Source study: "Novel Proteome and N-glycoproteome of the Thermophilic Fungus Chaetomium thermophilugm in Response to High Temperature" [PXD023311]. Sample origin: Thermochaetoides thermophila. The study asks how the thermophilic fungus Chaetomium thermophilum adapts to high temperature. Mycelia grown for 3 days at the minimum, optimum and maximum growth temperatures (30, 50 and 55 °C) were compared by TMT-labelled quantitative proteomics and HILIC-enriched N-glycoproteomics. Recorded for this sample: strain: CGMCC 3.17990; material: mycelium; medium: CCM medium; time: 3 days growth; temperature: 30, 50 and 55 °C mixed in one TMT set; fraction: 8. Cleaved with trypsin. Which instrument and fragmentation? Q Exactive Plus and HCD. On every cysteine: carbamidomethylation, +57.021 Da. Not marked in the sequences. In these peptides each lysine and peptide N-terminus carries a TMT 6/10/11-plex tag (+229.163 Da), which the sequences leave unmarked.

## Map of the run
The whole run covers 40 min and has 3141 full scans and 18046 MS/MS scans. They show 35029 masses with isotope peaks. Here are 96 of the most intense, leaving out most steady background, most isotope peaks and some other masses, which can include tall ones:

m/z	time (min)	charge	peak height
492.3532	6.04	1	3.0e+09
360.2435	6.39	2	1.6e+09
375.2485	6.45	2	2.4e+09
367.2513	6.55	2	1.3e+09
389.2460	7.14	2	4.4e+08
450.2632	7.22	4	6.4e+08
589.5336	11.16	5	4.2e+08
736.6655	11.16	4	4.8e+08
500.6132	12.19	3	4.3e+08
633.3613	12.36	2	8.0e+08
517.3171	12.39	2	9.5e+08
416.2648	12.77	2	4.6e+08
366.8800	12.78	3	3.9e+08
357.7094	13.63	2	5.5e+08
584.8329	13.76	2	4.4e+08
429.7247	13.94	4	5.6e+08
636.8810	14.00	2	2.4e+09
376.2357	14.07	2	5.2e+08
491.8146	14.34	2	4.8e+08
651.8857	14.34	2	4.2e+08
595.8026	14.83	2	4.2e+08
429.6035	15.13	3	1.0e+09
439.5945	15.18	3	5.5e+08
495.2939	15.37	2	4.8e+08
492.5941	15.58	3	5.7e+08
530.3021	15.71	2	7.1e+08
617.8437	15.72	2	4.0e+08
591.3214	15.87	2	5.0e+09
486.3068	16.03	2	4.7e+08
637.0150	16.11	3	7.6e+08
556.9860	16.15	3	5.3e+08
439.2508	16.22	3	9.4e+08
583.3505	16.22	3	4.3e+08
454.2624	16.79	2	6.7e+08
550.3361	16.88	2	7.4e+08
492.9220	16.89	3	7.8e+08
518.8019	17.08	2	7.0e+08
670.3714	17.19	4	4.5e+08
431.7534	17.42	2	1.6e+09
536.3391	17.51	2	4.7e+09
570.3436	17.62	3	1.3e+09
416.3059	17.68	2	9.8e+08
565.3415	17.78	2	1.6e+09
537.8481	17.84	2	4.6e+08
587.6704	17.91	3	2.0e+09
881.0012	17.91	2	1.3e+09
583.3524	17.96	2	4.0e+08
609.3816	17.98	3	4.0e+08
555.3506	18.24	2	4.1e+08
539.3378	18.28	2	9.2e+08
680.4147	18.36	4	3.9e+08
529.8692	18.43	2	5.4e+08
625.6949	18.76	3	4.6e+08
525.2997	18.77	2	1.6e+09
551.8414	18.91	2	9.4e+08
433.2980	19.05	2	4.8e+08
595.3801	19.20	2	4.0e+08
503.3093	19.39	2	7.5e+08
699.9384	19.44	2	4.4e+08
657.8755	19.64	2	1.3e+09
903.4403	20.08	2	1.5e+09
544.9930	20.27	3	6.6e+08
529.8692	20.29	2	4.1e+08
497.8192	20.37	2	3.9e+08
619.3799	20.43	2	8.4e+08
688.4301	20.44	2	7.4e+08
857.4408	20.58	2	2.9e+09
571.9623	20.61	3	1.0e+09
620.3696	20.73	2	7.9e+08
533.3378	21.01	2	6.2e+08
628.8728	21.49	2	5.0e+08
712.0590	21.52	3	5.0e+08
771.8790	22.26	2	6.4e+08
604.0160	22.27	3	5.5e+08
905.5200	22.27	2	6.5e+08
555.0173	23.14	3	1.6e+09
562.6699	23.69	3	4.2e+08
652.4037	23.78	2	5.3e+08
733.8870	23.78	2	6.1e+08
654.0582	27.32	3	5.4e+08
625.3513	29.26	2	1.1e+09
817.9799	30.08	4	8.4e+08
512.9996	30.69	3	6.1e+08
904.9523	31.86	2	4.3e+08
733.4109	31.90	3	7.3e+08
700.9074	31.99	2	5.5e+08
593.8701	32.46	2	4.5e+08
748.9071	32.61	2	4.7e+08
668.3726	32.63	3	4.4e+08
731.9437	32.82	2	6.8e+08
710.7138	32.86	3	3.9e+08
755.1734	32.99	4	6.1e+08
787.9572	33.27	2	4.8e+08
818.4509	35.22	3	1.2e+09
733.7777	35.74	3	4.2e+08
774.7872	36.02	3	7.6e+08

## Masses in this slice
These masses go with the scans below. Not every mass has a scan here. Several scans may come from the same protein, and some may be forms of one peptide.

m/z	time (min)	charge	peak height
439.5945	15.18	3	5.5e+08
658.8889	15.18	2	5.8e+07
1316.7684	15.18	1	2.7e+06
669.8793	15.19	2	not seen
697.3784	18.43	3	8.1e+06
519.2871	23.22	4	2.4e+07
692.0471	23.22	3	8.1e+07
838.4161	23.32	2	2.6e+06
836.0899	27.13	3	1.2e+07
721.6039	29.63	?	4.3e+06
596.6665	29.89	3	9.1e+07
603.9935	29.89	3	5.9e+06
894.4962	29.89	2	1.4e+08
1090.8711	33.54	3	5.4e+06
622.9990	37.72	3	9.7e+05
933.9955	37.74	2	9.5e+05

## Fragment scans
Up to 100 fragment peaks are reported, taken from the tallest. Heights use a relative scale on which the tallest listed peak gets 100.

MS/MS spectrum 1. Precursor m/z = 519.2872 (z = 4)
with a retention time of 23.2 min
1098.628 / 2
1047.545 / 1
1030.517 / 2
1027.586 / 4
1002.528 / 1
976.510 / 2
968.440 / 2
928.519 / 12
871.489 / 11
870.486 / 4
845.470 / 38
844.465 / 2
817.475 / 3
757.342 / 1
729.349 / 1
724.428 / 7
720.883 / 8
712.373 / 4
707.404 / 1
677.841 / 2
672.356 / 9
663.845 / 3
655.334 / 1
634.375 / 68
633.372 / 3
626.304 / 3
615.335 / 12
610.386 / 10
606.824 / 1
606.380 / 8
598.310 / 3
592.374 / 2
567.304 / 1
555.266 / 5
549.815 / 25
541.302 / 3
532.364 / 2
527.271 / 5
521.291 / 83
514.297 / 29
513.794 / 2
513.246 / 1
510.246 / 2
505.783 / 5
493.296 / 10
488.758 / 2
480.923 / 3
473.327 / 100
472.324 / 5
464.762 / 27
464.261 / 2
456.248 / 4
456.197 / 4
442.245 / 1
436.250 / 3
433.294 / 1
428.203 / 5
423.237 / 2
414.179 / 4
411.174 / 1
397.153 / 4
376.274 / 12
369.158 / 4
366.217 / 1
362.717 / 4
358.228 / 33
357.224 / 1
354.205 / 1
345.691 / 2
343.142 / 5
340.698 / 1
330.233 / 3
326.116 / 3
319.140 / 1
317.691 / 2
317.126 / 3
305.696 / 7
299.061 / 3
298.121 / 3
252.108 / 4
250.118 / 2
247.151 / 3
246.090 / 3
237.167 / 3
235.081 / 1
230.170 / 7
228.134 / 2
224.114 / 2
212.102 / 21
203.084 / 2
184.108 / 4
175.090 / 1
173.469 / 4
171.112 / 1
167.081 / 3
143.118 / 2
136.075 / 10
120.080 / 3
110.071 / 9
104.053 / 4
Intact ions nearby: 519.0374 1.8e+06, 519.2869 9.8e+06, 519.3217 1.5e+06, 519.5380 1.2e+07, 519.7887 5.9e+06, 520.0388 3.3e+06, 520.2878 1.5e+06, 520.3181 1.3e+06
Fragment annotation:
376.274  y1
473.327  y2
237.167  y2^2+
610.386  y3
305.696  y3^2+
724.428  y4
362.717  y4^2+
871.489  y5
436.250  y5^2+
928.519  y6
464.762  y6^2+
1027.586  y7
514.297  y7^2+
1098.628  y8
549.815  y8^2+
615.335  y9^2+
672.356  y10^2+
720.883  y11^2+
480.923  y11^3+
358.228  b1
521.291  b2
634.375  b3
845.470  b5
976.510  b6
1047.545  b7
592.374  y3-H2O
707.404  y4-NH3
354.205  y4-NH3^2+
456.248  y6-NH3^2+
505.783  y7-NH3^2+
541.302  y8-NH3^2+
606.824  y9-NH3^2+
663.845  y10-NH3^2+
712.373  y11-NH3^2+
1030.517  b7-NH3
330.233  a1
493.296  a2
606.380  a3
817.475  a5
143.118  internal-AV-CO
171.112  internal-AV
175.090  internal-MA-CO
184.108  internal-PN-CO
203.084  internal-MA
212.102  internal-PN
224.114  internal-NH-CO
228.134  internal-AVG
246.090  internal-NM
252.108  internal-NH
317.126  internal-NMA
319.140  internal-GFN
343.142  internal-PNM
414.179  internal-PNMA
456.197  internal-GFNH
513.246  internal-PNMAV
104.053  Imm-M
110.071  Imm-H
120.080  Imm-F
136.075  Imm-Y
230.170  cleaved tag
Matches:
  QYLPNMAVGFNHPK | high
Source protein: Spermidine synthase-like protein (CTHT_0062570, G0SE62, Chaetomium thermophilum)

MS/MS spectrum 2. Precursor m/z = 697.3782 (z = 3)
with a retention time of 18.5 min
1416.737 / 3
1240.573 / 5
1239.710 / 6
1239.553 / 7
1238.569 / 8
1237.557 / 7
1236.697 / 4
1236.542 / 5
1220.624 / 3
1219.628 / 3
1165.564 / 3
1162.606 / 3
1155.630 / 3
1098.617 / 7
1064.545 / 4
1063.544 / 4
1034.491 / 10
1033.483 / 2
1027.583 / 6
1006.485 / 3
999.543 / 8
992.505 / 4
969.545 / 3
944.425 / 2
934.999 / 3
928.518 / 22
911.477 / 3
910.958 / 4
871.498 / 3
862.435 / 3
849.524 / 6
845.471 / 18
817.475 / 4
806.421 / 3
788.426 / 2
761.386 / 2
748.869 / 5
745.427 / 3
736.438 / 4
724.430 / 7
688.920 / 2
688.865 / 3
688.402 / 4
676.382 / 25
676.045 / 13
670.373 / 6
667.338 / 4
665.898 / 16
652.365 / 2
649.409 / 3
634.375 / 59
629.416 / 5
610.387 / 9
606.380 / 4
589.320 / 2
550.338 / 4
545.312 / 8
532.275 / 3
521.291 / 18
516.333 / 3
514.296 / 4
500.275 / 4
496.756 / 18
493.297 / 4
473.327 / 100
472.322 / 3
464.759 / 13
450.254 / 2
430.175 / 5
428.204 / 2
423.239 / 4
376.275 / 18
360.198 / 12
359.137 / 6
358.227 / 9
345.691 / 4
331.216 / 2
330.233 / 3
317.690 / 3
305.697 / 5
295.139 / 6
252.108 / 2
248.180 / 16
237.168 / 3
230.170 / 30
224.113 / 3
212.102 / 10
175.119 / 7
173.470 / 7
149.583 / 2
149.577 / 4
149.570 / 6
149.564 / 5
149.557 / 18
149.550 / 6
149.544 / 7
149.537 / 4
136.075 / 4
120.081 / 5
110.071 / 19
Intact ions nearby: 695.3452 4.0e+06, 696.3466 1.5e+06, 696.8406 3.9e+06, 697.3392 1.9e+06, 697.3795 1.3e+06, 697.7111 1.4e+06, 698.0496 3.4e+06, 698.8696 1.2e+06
Relative to scan 1, this peptide measures about 15.99 Da heavier. The peaks in common include that scan's y3^2+, y4, y5, y6, y6^2+, y7, y7^2+ and y8. Shifted by that mass: scan 1's b6 to 992.505, b7 to 1063.544.
Fragment annotation:
376.275  y1
473.327  y2
237.168  y2^2+
610.387  y3
305.697  y3^2+
724.430  y4
871.498  y5
928.518  y6
464.759  y6^2+
1027.583  y7
514.296  y7^2+
1098.617  y8
358.227  b1
521.291  b2
634.375  b3
845.471  b5
992.505  b6
1063.544  b7
1162.606  b8
1219.628  b9
999.543  b7-CH4SO
1155.630  b9-CH4SO
1416.737  b11-CH4SO
330.233  a1
493.297  a2
606.380  a3
817.475  a5
676.045  precursor-CH4SO^3+
212.102  internal-PN
224.113  internal-NH-CO
252.108  internal-NH
359.137  internal-PNM[+15.9949]
430.175  internal-PNM[+15.9949]A
110.071  Imm-H
120.081  Imm-F
136.075  Imm-Y
230.170  cleaved tag
676.382  precursor-CH4SO^3+ isotope
1064.545  b7 isotope
Matches:
  QYLPNM[+15.9949]AVGFNHPK | high
Source protein: Spermidine synthase-like protein (CTHT_0062570, G0SE62, Chaetomium thermophilum)
Likely also present: MVEVCGTITR/2 at m/z 697.87, with y1 175.119, b3 589.320, y7 806.421, b7 1006.485, b9 1220.624

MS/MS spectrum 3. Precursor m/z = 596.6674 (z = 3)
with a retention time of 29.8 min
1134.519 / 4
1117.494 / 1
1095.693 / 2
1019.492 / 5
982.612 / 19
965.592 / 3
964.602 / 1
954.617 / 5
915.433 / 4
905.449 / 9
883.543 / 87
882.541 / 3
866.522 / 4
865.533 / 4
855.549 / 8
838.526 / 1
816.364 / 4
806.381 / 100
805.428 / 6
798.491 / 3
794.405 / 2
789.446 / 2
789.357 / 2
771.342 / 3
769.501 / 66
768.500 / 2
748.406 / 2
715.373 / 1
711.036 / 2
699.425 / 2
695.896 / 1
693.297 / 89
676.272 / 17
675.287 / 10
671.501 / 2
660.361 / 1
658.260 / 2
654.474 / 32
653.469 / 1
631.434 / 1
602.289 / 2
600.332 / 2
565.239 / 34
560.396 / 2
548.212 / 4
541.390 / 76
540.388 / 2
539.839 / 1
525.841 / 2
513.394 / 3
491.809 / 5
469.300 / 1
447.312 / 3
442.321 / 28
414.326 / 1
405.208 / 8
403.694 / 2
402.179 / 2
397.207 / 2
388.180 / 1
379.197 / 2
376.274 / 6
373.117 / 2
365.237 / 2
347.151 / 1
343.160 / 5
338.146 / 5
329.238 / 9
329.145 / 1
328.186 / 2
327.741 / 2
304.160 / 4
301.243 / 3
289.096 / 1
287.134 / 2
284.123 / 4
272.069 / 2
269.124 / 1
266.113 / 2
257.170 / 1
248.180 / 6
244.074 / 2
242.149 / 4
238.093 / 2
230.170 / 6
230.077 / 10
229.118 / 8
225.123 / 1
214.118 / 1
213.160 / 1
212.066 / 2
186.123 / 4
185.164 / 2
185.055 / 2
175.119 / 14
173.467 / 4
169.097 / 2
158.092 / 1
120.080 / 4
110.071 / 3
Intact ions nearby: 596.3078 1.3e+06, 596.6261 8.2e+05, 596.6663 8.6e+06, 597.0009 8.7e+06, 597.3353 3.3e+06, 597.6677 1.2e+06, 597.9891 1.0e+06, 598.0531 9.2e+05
Fragment annotation:
175.119  y1
304.160  y2
405.208  y3
565.239  y4
693.297  y5
347.151  y5^2+
806.381  y6
403.694  y6^2+
905.449  y7
1019.492  y8
1134.519  y9
329.238  b1
442.321  b2
541.390  b3
654.474  b4
769.501  b5
883.543  b6
982.612  b7
1095.693  b8
158.092  y1-NH3
287.134  y2-NH3
388.180  y3-NH3
548.212  y4-NH3
675.287  y5-H2O
676.272  y5-NH3
338.146  y5-H2O^2+
789.357  y6-NH3
1117.494  y9-NH3
865.533  b6-H2O
866.522  b6-NH3
964.602  b7-H2O
965.592  b7-NH3
301.243  a1
414.326  a2
513.394  a3
855.549  a6
954.617  a7
185.164  internal-LV-CO
186.123  internal-NV-CO
213.160  internal-LV
214.118  internal-NV
229.118  internal-LD
230.077  internal-DN
242.149  internal-IQ
289.096  internal-QC
328.186  internal-VLD
329.145  internal-DNV
343.160  internal-LDN
402.179  internal-IQC
230.170  cleaved tag
Matches:
  VLVLDNVIQCTER | high
Source protein: Spermidine synthase-like protein (CTHT_0062570, G0SE62, Chaetomium thermophilum)

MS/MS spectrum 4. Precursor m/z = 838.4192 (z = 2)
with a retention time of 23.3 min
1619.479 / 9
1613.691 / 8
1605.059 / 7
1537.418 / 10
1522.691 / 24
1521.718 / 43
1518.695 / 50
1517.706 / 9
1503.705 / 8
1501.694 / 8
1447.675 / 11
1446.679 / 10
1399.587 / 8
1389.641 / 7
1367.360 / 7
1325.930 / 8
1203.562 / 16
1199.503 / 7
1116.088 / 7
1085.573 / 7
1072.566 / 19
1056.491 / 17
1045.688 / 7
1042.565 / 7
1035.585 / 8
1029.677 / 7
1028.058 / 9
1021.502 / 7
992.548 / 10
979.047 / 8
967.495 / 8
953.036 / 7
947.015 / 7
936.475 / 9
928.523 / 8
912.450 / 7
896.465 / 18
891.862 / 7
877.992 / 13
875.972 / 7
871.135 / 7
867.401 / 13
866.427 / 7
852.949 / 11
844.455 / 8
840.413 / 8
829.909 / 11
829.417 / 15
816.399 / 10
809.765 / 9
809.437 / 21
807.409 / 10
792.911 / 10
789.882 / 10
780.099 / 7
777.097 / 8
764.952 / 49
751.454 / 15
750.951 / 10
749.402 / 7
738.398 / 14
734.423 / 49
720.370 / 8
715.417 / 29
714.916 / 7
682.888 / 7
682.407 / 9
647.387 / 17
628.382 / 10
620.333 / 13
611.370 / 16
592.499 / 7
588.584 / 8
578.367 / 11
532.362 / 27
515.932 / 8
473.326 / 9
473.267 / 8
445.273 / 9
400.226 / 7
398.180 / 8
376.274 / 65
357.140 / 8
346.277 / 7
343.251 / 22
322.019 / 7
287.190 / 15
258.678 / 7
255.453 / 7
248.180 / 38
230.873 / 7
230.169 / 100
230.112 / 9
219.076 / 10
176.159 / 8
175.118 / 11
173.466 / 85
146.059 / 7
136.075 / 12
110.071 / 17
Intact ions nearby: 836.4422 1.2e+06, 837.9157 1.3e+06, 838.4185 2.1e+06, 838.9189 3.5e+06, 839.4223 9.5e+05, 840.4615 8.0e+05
Fragment annotation:
376.274  y1
578.367  y3
738.398  y4
809.437  y5
896.465  y6
1056.491  y7
1203.562  y8
1389.641  y9
287.190  b1
473.267  b2
620.333  b3
867.401  b5
1199.503  b8
445.273  a2
829.417  precursor-H2O^2+
829.909  precursor-NH3^2+
230.169  cleaved tag
Matches:
  GWFCSACTTK | high
Source protein: PHD-type domain-containing protein (CTHT_0034950, G0S6H6, Chaetomium thermophilum)

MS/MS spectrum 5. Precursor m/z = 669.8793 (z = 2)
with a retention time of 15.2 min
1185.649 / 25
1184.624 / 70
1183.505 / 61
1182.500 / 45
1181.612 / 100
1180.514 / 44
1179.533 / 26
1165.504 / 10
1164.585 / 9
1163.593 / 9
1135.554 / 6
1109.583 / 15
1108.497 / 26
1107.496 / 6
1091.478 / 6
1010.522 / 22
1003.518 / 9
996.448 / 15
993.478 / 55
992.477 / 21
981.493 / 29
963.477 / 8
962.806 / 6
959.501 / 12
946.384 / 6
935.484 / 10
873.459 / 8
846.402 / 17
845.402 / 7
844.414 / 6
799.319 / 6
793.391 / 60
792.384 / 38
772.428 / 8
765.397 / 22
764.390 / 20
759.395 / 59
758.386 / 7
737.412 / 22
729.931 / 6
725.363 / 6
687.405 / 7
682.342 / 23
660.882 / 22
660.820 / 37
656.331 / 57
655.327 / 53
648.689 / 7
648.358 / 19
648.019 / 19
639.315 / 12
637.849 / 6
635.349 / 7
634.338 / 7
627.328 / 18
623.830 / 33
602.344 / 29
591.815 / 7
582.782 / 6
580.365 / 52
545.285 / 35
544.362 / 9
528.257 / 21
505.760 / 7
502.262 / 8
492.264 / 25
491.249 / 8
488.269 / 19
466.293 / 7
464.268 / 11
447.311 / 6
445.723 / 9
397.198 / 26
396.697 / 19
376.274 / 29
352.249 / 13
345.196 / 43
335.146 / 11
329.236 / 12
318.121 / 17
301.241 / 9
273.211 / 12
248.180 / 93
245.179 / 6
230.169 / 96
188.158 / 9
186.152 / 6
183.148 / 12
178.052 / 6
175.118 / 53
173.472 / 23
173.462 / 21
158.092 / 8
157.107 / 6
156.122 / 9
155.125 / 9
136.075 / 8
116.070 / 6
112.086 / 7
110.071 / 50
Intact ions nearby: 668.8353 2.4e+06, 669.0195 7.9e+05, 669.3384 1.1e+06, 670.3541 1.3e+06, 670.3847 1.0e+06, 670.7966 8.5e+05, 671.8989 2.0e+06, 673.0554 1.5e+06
Fragment annotation:
376.274  y1
580.365  y3
873.459  y6
1010.522  y7
505.760  y7^2+
329.236  b1
466.293  b2
759.395  b5
963.477  b7
993.478  y7-NH3
301.241  a1
935.484  a7
660.882  precursor-H2O^2+
110.071  Imm-H
230.169  cleaved tag
Matches:
  VHVGDGFK and a sodium ion in place of a proton (+21.982 Da), position not fixed by the fragments | fairly high
Source protein: Spermidine synthase-like protein (CTHT_0062570, G0SE62, Chaetomium thermophilum)

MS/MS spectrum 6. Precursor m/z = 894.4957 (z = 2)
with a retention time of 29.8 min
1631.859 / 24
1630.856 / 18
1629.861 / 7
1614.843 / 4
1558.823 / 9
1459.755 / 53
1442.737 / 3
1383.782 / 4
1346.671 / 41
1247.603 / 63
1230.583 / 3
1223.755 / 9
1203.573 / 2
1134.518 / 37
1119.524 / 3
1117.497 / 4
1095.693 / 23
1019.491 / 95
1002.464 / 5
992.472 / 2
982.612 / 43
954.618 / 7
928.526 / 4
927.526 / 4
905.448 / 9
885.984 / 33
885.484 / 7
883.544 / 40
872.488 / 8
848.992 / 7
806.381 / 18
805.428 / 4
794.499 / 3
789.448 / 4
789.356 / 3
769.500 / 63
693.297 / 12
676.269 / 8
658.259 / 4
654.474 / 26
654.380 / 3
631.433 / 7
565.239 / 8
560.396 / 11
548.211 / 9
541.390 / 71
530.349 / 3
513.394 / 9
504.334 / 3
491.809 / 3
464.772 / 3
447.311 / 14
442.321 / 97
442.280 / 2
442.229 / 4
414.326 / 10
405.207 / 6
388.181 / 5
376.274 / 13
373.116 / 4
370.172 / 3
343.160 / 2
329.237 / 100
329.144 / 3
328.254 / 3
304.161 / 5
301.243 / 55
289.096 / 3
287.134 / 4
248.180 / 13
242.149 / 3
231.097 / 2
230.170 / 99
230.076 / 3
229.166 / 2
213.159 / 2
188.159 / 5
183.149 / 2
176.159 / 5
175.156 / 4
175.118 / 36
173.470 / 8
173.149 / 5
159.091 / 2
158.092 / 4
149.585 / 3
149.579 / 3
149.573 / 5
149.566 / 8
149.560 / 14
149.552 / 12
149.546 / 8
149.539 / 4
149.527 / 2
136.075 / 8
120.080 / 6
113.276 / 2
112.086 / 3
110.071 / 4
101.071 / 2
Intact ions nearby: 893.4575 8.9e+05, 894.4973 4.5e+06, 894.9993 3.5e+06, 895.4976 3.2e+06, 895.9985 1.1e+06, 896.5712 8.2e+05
Same neutral mass as scan 3, in a different charge state and at about the same time. Recurring here: that scan's y2, y3, y4, y5, y6, y7, y8 and y9.
Fragment annotation:
175.118  y1
304.161  y2
405.207  y3
565.239  y4
693.297  y5
806.381  y6
905.448  y7
1019.491  y8
1134.518  y9
1247.603  y10
1346.671  y11
1459.755  y12
329.237  b1
442.321  b2
541.390  b3
654.474  b4
769.500  b5
883.544  b6
982.612  b7
1095.693  b8
1223.755  b9
1383.782  b10
158.092  y1-NH3
287.134  y2-NH3
388.181  y3-NH3
548.211  y4-NH3
676.269  y5-NH3
789.356  y6-NH3
1002.464  y8-NH3
1117.497  y9-NH3
1230.583  y10-NH3
1442.737  y12-NH3
301.243  a1
414.326  a2
513.394  a3
954.618  a7
885.484  precursor-H2O^2+
885.984  precursor-NH3^2+
213.159  internal-LV
230.076  internal-DN
231.097  internal-TE
242.149  internal-IQ
289.096  internal-QC
329.144  internal-DNV
343.160  internal-LDN
442.229  internal-VLDN
101.071  Imm-Q
112.086  Imm-R-NH3
230.170  cleaved tag
Matches:
  VLVLDNVIQCTER | high
Source protein: Spermidine synthase-like protein (CTHT_0062570, G0SE62, Chaetomium thermophilum)

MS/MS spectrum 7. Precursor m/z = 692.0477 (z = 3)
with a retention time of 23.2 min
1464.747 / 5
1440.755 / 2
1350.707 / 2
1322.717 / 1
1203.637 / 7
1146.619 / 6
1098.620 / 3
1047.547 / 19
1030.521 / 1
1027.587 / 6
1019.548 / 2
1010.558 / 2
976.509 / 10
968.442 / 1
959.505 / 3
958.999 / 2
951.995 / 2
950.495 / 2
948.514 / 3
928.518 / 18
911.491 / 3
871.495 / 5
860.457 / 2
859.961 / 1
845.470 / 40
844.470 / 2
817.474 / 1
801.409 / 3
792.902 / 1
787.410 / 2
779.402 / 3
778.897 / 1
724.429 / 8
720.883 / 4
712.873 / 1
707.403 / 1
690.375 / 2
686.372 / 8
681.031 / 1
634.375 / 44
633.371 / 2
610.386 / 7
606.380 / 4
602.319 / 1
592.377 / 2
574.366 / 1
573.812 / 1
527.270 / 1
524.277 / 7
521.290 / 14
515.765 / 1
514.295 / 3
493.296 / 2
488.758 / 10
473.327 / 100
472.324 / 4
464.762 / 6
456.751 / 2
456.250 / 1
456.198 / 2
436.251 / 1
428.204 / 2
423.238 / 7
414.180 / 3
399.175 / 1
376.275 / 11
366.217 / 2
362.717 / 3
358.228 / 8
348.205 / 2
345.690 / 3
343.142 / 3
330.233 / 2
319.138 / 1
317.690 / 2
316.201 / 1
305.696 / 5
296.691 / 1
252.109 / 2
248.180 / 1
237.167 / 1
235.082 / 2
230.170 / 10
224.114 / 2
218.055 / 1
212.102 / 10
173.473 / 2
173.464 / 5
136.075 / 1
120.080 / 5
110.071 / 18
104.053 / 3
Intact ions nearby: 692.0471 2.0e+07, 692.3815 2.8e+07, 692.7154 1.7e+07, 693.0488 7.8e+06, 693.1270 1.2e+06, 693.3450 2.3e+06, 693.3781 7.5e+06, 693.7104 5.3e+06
The same neutral mass as scan 1, in a different charge state and at about the same time. Shared peaks include that scan's y5, y5^2+, y6, y6^2+, y7, y7^2+, y8 and y11^2+.
Fragment annotation:
376.275  y1
473.327  y2
237.167  y2^2+
610.386  y3
305.696  y3^2+
724.429  y4
362.717  y4^2+
871.495  y5
436.251  y5^2+
928.518  y6
464.762  y6^2+
1027.587  y7
514.295  y7^2+
1098.620  y8
1440.755  y11
720.883  y11^2+
358.228  b1
521.290  b2
634.375  b3
845.470  b5
976.509  b6
1047.547  b7
1146.619  b8
1203.637  b9
1350.707  b10
1464.747  b11
801.409  b12^2+
592.377  y3-H2O
707.403  y4-NH3
911.491  y6-NH3
456.250  y6-NH3^2+
1010.558  y7-NH3
1030.521  b7-NH3
330.233  a1
493.296  a2
606.380  a3
817.474  a5
948.514  a6
1019.548  a7
1322.717  a10
686.372  precursor-NH3^3+
212.102  internal-PN
224.114  internal-NH-CO
252.109  internal-NH
319.138  internal-GFN
343.142  internal-PNM
399.175  internal-FNH
414.180  internal-PNMA
456.198  internal-GFNH
104.053  Imm-M
110.071  Imm-H
120.080  Imm-F
136.075  Imm-Y
230.170  cleaved tag
456.751  y6-NH3^2+ isotope
Matches:
  QYLPNMAVGFNHPK | high
Source protein: Spermidine synthase-like protein (CTHT_0062570, G0SE62, Chaetomium thermophilum)

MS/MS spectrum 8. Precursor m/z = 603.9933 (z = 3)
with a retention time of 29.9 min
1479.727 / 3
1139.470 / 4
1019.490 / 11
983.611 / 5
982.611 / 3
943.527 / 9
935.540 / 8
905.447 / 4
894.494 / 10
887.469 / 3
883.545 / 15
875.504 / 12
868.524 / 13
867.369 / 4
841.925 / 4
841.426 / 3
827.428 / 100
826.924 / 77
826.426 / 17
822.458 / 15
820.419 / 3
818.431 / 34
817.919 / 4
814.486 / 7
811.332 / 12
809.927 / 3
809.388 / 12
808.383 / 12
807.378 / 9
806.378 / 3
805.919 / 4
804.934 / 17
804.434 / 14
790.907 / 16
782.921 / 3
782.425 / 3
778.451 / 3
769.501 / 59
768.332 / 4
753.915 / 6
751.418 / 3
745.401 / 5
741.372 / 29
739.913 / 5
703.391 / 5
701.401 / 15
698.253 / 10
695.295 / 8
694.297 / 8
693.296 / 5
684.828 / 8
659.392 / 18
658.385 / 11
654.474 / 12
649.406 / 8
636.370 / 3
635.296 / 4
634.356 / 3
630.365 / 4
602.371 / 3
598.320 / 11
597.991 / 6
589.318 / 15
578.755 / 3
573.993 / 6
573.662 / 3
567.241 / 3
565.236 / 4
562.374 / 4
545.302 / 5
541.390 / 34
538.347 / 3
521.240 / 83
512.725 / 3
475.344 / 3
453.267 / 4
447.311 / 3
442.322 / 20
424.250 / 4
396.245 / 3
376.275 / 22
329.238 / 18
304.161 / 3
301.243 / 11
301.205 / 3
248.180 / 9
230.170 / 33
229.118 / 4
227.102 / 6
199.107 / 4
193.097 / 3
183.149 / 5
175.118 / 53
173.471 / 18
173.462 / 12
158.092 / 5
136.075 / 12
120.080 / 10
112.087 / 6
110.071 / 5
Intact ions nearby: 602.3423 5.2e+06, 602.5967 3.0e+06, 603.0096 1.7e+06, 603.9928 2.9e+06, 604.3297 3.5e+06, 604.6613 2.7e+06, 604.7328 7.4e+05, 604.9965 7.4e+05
Compared with scan 3, this peptide measures about 21.98 Da heavier. The peaks in common include scan 3's b4, y1, y2, y4, y5, y6, y7 and y8.
Fragment annotation:
175.118  y1
304.161  y2
565.236  y4
693.296  y5
806.378  y6
905.447  y7
1019.490  y8
578.755  y9^2+
635.296  y10^2+
684.828  y11^2+
741.372  y12^2+
329.238  b1
442.322  b2
541.390  b3
654.474  b4
158.092  y1-NH3
1139.470  y9-NH3
301.243  a1
597.991  precursor-H2O^3+
598.320  precursor-NH3^3+
112.087  Imm-R-NH3
230.170  cleaved tag
Matches:
  VLVLDNVIQCTER and a sodium ion in place of a proton (+21.982 Da), position not fixed by the fragments | fairly high
Source protein: Spermidine synthase-like protein (CTHT_0062570, G0SE62, Chaetomium thermophilum)

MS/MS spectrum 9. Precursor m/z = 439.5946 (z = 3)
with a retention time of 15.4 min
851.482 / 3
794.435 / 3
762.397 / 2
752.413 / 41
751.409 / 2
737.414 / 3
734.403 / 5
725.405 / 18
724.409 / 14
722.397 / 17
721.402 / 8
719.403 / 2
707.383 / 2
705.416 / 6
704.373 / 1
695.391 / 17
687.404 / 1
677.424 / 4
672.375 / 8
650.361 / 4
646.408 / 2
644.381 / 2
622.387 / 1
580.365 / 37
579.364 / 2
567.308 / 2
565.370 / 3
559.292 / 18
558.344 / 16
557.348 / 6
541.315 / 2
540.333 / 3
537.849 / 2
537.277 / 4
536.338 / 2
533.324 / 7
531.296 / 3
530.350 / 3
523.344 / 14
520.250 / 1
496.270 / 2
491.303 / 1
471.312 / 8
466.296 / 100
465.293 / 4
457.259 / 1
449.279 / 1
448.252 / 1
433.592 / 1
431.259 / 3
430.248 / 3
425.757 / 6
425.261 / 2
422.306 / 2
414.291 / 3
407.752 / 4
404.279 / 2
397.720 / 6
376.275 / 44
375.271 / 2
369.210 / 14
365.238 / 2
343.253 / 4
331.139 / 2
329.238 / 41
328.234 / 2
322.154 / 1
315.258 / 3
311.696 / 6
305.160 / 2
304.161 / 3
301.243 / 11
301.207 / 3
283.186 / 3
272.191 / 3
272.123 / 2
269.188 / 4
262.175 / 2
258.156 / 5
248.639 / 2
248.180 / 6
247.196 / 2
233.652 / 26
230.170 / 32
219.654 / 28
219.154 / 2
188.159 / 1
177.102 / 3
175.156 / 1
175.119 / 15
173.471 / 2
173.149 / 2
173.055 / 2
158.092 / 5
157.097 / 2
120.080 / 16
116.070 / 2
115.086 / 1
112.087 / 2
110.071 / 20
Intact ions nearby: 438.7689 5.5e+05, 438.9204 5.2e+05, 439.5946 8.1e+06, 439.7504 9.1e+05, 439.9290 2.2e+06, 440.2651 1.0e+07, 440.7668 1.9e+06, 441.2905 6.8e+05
Against scan 5, this peptide measures about 21.98 Da lighter. The peaks in common include scan 5's b1, b2, y1 and y3. Moved by the same mass: scan 5's b5 to 737.414, y6 to 851.482.
Fragment annotation:
376.275  y1
523.344  y2
262.175  y2^2+
580.365  y3
695.391  y4
752.413  y5
851.482  y6
329.238  b1
466.296  b2
233.652  b2^2+
565.370  b3
283.186  b3^2+
622.387  b4
311.696  b4^2+
737.414  b5
369.210  b5^2+
794.435  b6
397.720  b6^2+
734.403  y5-H2O
719.403  b5-H2O
301.243  a1
433.592  precursor-H2O^3+
157.097  internal-VG
173.055  internal-GD
272.123  internal-VGD
110.071  Imm-H
120.080  Imm-F
230.170  cleaved tag
Matches:
  VHVGDGFK | high
Source protein: Spermidine synthase-like protein (CTHT_0062570, G0SE62, Chaetomium thermophilum)

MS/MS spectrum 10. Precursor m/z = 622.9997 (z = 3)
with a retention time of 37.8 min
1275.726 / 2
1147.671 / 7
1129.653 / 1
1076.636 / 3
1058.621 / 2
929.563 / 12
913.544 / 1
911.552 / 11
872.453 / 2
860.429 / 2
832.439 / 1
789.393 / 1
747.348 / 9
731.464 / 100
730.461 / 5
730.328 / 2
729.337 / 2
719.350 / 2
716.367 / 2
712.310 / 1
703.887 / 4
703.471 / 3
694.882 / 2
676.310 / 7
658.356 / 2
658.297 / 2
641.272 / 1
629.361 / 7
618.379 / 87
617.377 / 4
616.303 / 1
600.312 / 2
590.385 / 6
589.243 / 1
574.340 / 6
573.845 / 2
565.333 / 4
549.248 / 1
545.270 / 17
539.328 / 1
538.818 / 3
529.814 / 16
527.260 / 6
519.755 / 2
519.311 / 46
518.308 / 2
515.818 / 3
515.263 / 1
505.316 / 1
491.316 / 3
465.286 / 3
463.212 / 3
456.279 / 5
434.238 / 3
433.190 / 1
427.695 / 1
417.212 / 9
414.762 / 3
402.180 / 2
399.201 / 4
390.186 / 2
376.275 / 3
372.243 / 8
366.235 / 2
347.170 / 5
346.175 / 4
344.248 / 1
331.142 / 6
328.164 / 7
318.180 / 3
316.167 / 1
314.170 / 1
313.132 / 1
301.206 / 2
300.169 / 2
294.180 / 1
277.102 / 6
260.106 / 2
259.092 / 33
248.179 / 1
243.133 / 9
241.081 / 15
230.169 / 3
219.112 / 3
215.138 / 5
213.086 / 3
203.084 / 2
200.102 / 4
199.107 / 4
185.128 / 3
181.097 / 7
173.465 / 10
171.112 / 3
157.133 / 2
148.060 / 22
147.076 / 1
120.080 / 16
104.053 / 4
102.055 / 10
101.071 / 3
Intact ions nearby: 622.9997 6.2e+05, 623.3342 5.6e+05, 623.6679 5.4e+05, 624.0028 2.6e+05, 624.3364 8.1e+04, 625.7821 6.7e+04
Fragment annotation:
148.060  y1
277.102  y2
390.186  y3
301.206  b1
372.243  b2
519.311  b3
618.379  b4
731.464  b5
929.563  b7
1076.636  b8
1147.671  b9
1275.726  b10
259.092  y2-H2O
911.552  b7-H2O
1058.621  b8-H2O
1129.653  b9-H2O
344.248  a2
491.316  a3
590.385  a4
703.471  a5
157.133  internal-AL-CO
171.112  internal-PT-CO
181.097  internal-PT-H2O
185.128  internal-AL
199.107  internal-PT
200.102  internal-AQ
203.084  internal-MA
215.138  internal-LE-CO
219.112  internal-AF
243.133  internal-LE
260.106  internal-QM
314.170  internal-ALE
316.167  internal-MAL
318.180  internal-AFV
328.164  internal-PTF-H2O
331.142  internal-AQM
346.175  internal-PTF
347.170  internal-FAQ
402.180  internal-AQMA
417.212  internal-PTFA
545.270  internal-PTFAQ
676.310  internal-PTFAQM
101.071  Imm-Q
102.055  Imm-E
104.053  Imm-M
120.080  Imm-F
230.169  cleaved tag
Matches:
  AAFVLPTFAQMALEQ[+0.9840] | high
Source protein: Spermidine synthase-like protein (CTHT_0062570, G0SE62, Chaetomium thermophilum)

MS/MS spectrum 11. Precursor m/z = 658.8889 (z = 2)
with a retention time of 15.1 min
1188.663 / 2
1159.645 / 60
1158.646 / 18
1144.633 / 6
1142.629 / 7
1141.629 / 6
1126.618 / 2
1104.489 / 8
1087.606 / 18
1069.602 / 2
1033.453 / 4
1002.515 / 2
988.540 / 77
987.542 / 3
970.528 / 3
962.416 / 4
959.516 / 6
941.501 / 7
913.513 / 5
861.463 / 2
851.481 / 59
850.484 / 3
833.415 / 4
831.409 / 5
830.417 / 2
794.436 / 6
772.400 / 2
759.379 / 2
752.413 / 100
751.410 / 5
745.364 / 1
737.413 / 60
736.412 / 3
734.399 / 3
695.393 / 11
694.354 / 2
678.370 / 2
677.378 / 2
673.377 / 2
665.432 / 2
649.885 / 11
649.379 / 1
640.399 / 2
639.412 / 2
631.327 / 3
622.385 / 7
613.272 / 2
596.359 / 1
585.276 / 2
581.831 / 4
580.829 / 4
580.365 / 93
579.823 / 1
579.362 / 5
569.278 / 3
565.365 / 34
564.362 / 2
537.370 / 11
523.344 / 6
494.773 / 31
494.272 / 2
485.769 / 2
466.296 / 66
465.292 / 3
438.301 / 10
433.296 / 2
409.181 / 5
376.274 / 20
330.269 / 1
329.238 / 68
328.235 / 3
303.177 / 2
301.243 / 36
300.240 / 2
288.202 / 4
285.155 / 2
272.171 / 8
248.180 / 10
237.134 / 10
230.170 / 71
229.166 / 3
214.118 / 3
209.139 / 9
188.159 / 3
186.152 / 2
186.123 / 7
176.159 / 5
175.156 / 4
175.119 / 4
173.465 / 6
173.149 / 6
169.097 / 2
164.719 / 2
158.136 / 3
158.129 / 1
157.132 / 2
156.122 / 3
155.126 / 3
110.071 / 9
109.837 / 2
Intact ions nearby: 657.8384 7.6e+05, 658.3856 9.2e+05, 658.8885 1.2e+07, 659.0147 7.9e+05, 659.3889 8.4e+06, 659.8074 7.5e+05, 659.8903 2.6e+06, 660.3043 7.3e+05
Same neutral mass as scan 9, in a different charge state and at about the same time. The peaks in common include that scan's b5, b6, y1, y2, y3, y4, y5 and y6.
Fragment annotation:
376.274  y1
523.344  y2
580.365  y3
695.393  y4
752.413  y5
851.481  y6
988.540  y7
494.773  y7^2+
329.238  b1
466.296  b2
565.365  b3
622.385  b4
737.413  b5
794.436  b6
941.501  b7
677.378  y4-H2O
678.370  y4-NH3
734.399  y5-H2O
970.528  y7-H2O
485.769  y7-H2O^2+
301.243  a1
438.301  a2
537.370  a3
913.513  a7
649.885  precursor-H2O^2+
209.139  internal-HV-CO
237.134  internal-HV
409.181  internal-HVGD
110.071  Imm-H
230.170  cleaved tag
Matches:
  VHVGDGFK | high
Source protein: Spermidine synthase-like protein (CTHT_0062570, G0SE62, Chaetomium thermophilum)

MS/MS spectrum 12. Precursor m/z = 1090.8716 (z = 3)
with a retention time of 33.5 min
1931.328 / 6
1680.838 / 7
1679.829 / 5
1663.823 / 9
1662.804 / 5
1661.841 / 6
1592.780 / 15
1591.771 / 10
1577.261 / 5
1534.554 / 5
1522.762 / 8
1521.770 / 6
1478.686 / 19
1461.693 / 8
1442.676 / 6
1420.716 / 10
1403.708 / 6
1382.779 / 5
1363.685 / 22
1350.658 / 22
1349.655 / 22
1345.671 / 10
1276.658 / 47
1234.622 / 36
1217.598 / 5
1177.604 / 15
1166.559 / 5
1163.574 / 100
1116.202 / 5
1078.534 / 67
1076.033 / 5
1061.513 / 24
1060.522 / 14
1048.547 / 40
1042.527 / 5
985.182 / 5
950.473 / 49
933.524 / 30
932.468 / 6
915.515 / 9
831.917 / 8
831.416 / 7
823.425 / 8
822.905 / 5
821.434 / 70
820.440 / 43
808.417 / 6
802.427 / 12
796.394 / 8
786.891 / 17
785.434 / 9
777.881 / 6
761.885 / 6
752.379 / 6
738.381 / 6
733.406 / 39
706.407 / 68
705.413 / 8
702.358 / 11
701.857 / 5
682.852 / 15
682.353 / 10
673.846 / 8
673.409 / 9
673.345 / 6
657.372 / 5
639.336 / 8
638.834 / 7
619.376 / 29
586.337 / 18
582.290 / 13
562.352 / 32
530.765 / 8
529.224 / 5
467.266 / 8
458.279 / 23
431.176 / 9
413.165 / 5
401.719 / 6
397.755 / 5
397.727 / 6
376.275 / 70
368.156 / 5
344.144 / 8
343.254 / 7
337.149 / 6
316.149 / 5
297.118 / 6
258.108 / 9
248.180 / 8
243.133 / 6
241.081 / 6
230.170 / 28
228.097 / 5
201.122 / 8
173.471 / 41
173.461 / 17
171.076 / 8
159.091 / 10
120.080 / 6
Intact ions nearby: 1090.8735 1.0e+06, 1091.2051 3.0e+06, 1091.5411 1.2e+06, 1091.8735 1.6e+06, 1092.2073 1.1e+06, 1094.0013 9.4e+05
Fragment annotation:
376.275  y1
562.352  y2
619.376  y3
706.407  y4
821.434  y5
950.473  y6
1078.534  y7
1177.604  y8
1234.622  y9
1349.655  y10
1478.686  y11
1591.771  y12
796.394  y12^2+
1662.804  y13
831.917  y13^2+
343.254  b1
458.279  b2
586.337  b3
733.406  b4
820.440  b5
933.524  b6
1048.547  b7
1163.574  b8
1276.658  b9
1363.685  b10
1420.716  b11
1521.770  b12
1679.829  b14
932.468  y6-H2O
1060.522  y7-H2O
1061.513  y7-NH3
530.765  y7-H2O^2+
1217.598  y9-NH3
822.905  y13-H2O^2+
802.427  b5-H2O
915.515  b6-H2O
1345.671  b10-H2O
705.413  a4
201.122  internal-SL
243.133  internal-LE
258.108  internal-QE
316.149  internal-SLD
344.144  internal-LDD
431.176  internal-SLDD
120.080  Imm-F
159.091  Imm-W
230.170  cleaved tag
1350.658  y10 isotope
1522.762  b12 isotope
1592.780  y12 isotope
1680.838  b14 isotope
Matches:
  LDQFSLDDLSGTSALEDGVQEDSGWK | high
Source protein: Transmembrane 9 superfamily member (CTHT_0037530, G0S7Z3, Chaetomium thermophilum)

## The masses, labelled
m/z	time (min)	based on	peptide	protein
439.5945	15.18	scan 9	VHVGDGFK	Spermidine synthase-like protein (G0SE62)
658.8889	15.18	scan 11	VHVGDGFK	Spermidine synthase-like protein (G0SE62)
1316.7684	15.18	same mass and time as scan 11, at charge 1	VHVGDGFK	Spermidine synthase-like protein (G0SE62)
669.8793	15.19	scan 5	VHVGDGFK with a sodium ion in place of a proton (+21.982 Da) (unlocalised)	Spermidine synthase-like protein (G0SE62)
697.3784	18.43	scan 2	QYLPNM[+15.9949]AVGFNHPK	Spermidine synthase-like protein (G0SE62)
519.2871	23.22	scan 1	QYLPNMAVGFNHPK	Spermidine synthase-like protein (G0SE62)
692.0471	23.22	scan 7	QYLPNMAVGFNHPK	Spermidine synthase-like protein (G0SE62)
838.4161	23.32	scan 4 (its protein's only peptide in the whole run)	GWFCSACTTK	PHD-type domain-containing protein (G0S6H6) (rests on one peptide)
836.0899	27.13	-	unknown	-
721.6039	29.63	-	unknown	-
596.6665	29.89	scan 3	VLVLDNVIQCTER	Spermidine synthase-like protein (G0SE62)
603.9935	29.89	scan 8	VLVLDNVIQCTER with a sodium ion in place of a proton (+21.982 Da) (unlocalised)	Spermidine synthase-like protein (G0SE62)
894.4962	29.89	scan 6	VLVLDNVIQCTER	Spermidine synthase-like protein (G0SE62)
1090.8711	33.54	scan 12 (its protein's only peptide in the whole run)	LDQFSLDDLSGTSALEDGVQEDSGWK	Transmembrane 9 superfamily member (G0S7Z3) (rests on one peptide)
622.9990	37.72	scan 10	AAFVLPTFAQMALEQ[+0.9840]	Spermidine synthase-like protein (G0SE62)
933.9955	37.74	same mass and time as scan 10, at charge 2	AAFVLPTFAQMALEQ[+0.9840]	Spermidine synthase-like protein (G0SE62)

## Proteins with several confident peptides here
- Scans 1, 2, 3, 5, 6, 7, 8, 9, 10 and 11: 4 peptides of Spermidine synthase-like protein (CTHT_0062570, G0SE62, Chaetomium thermophilum). These scans cover residues 58-70, 131-144, 147-154 and 282-296 of its 296 residues.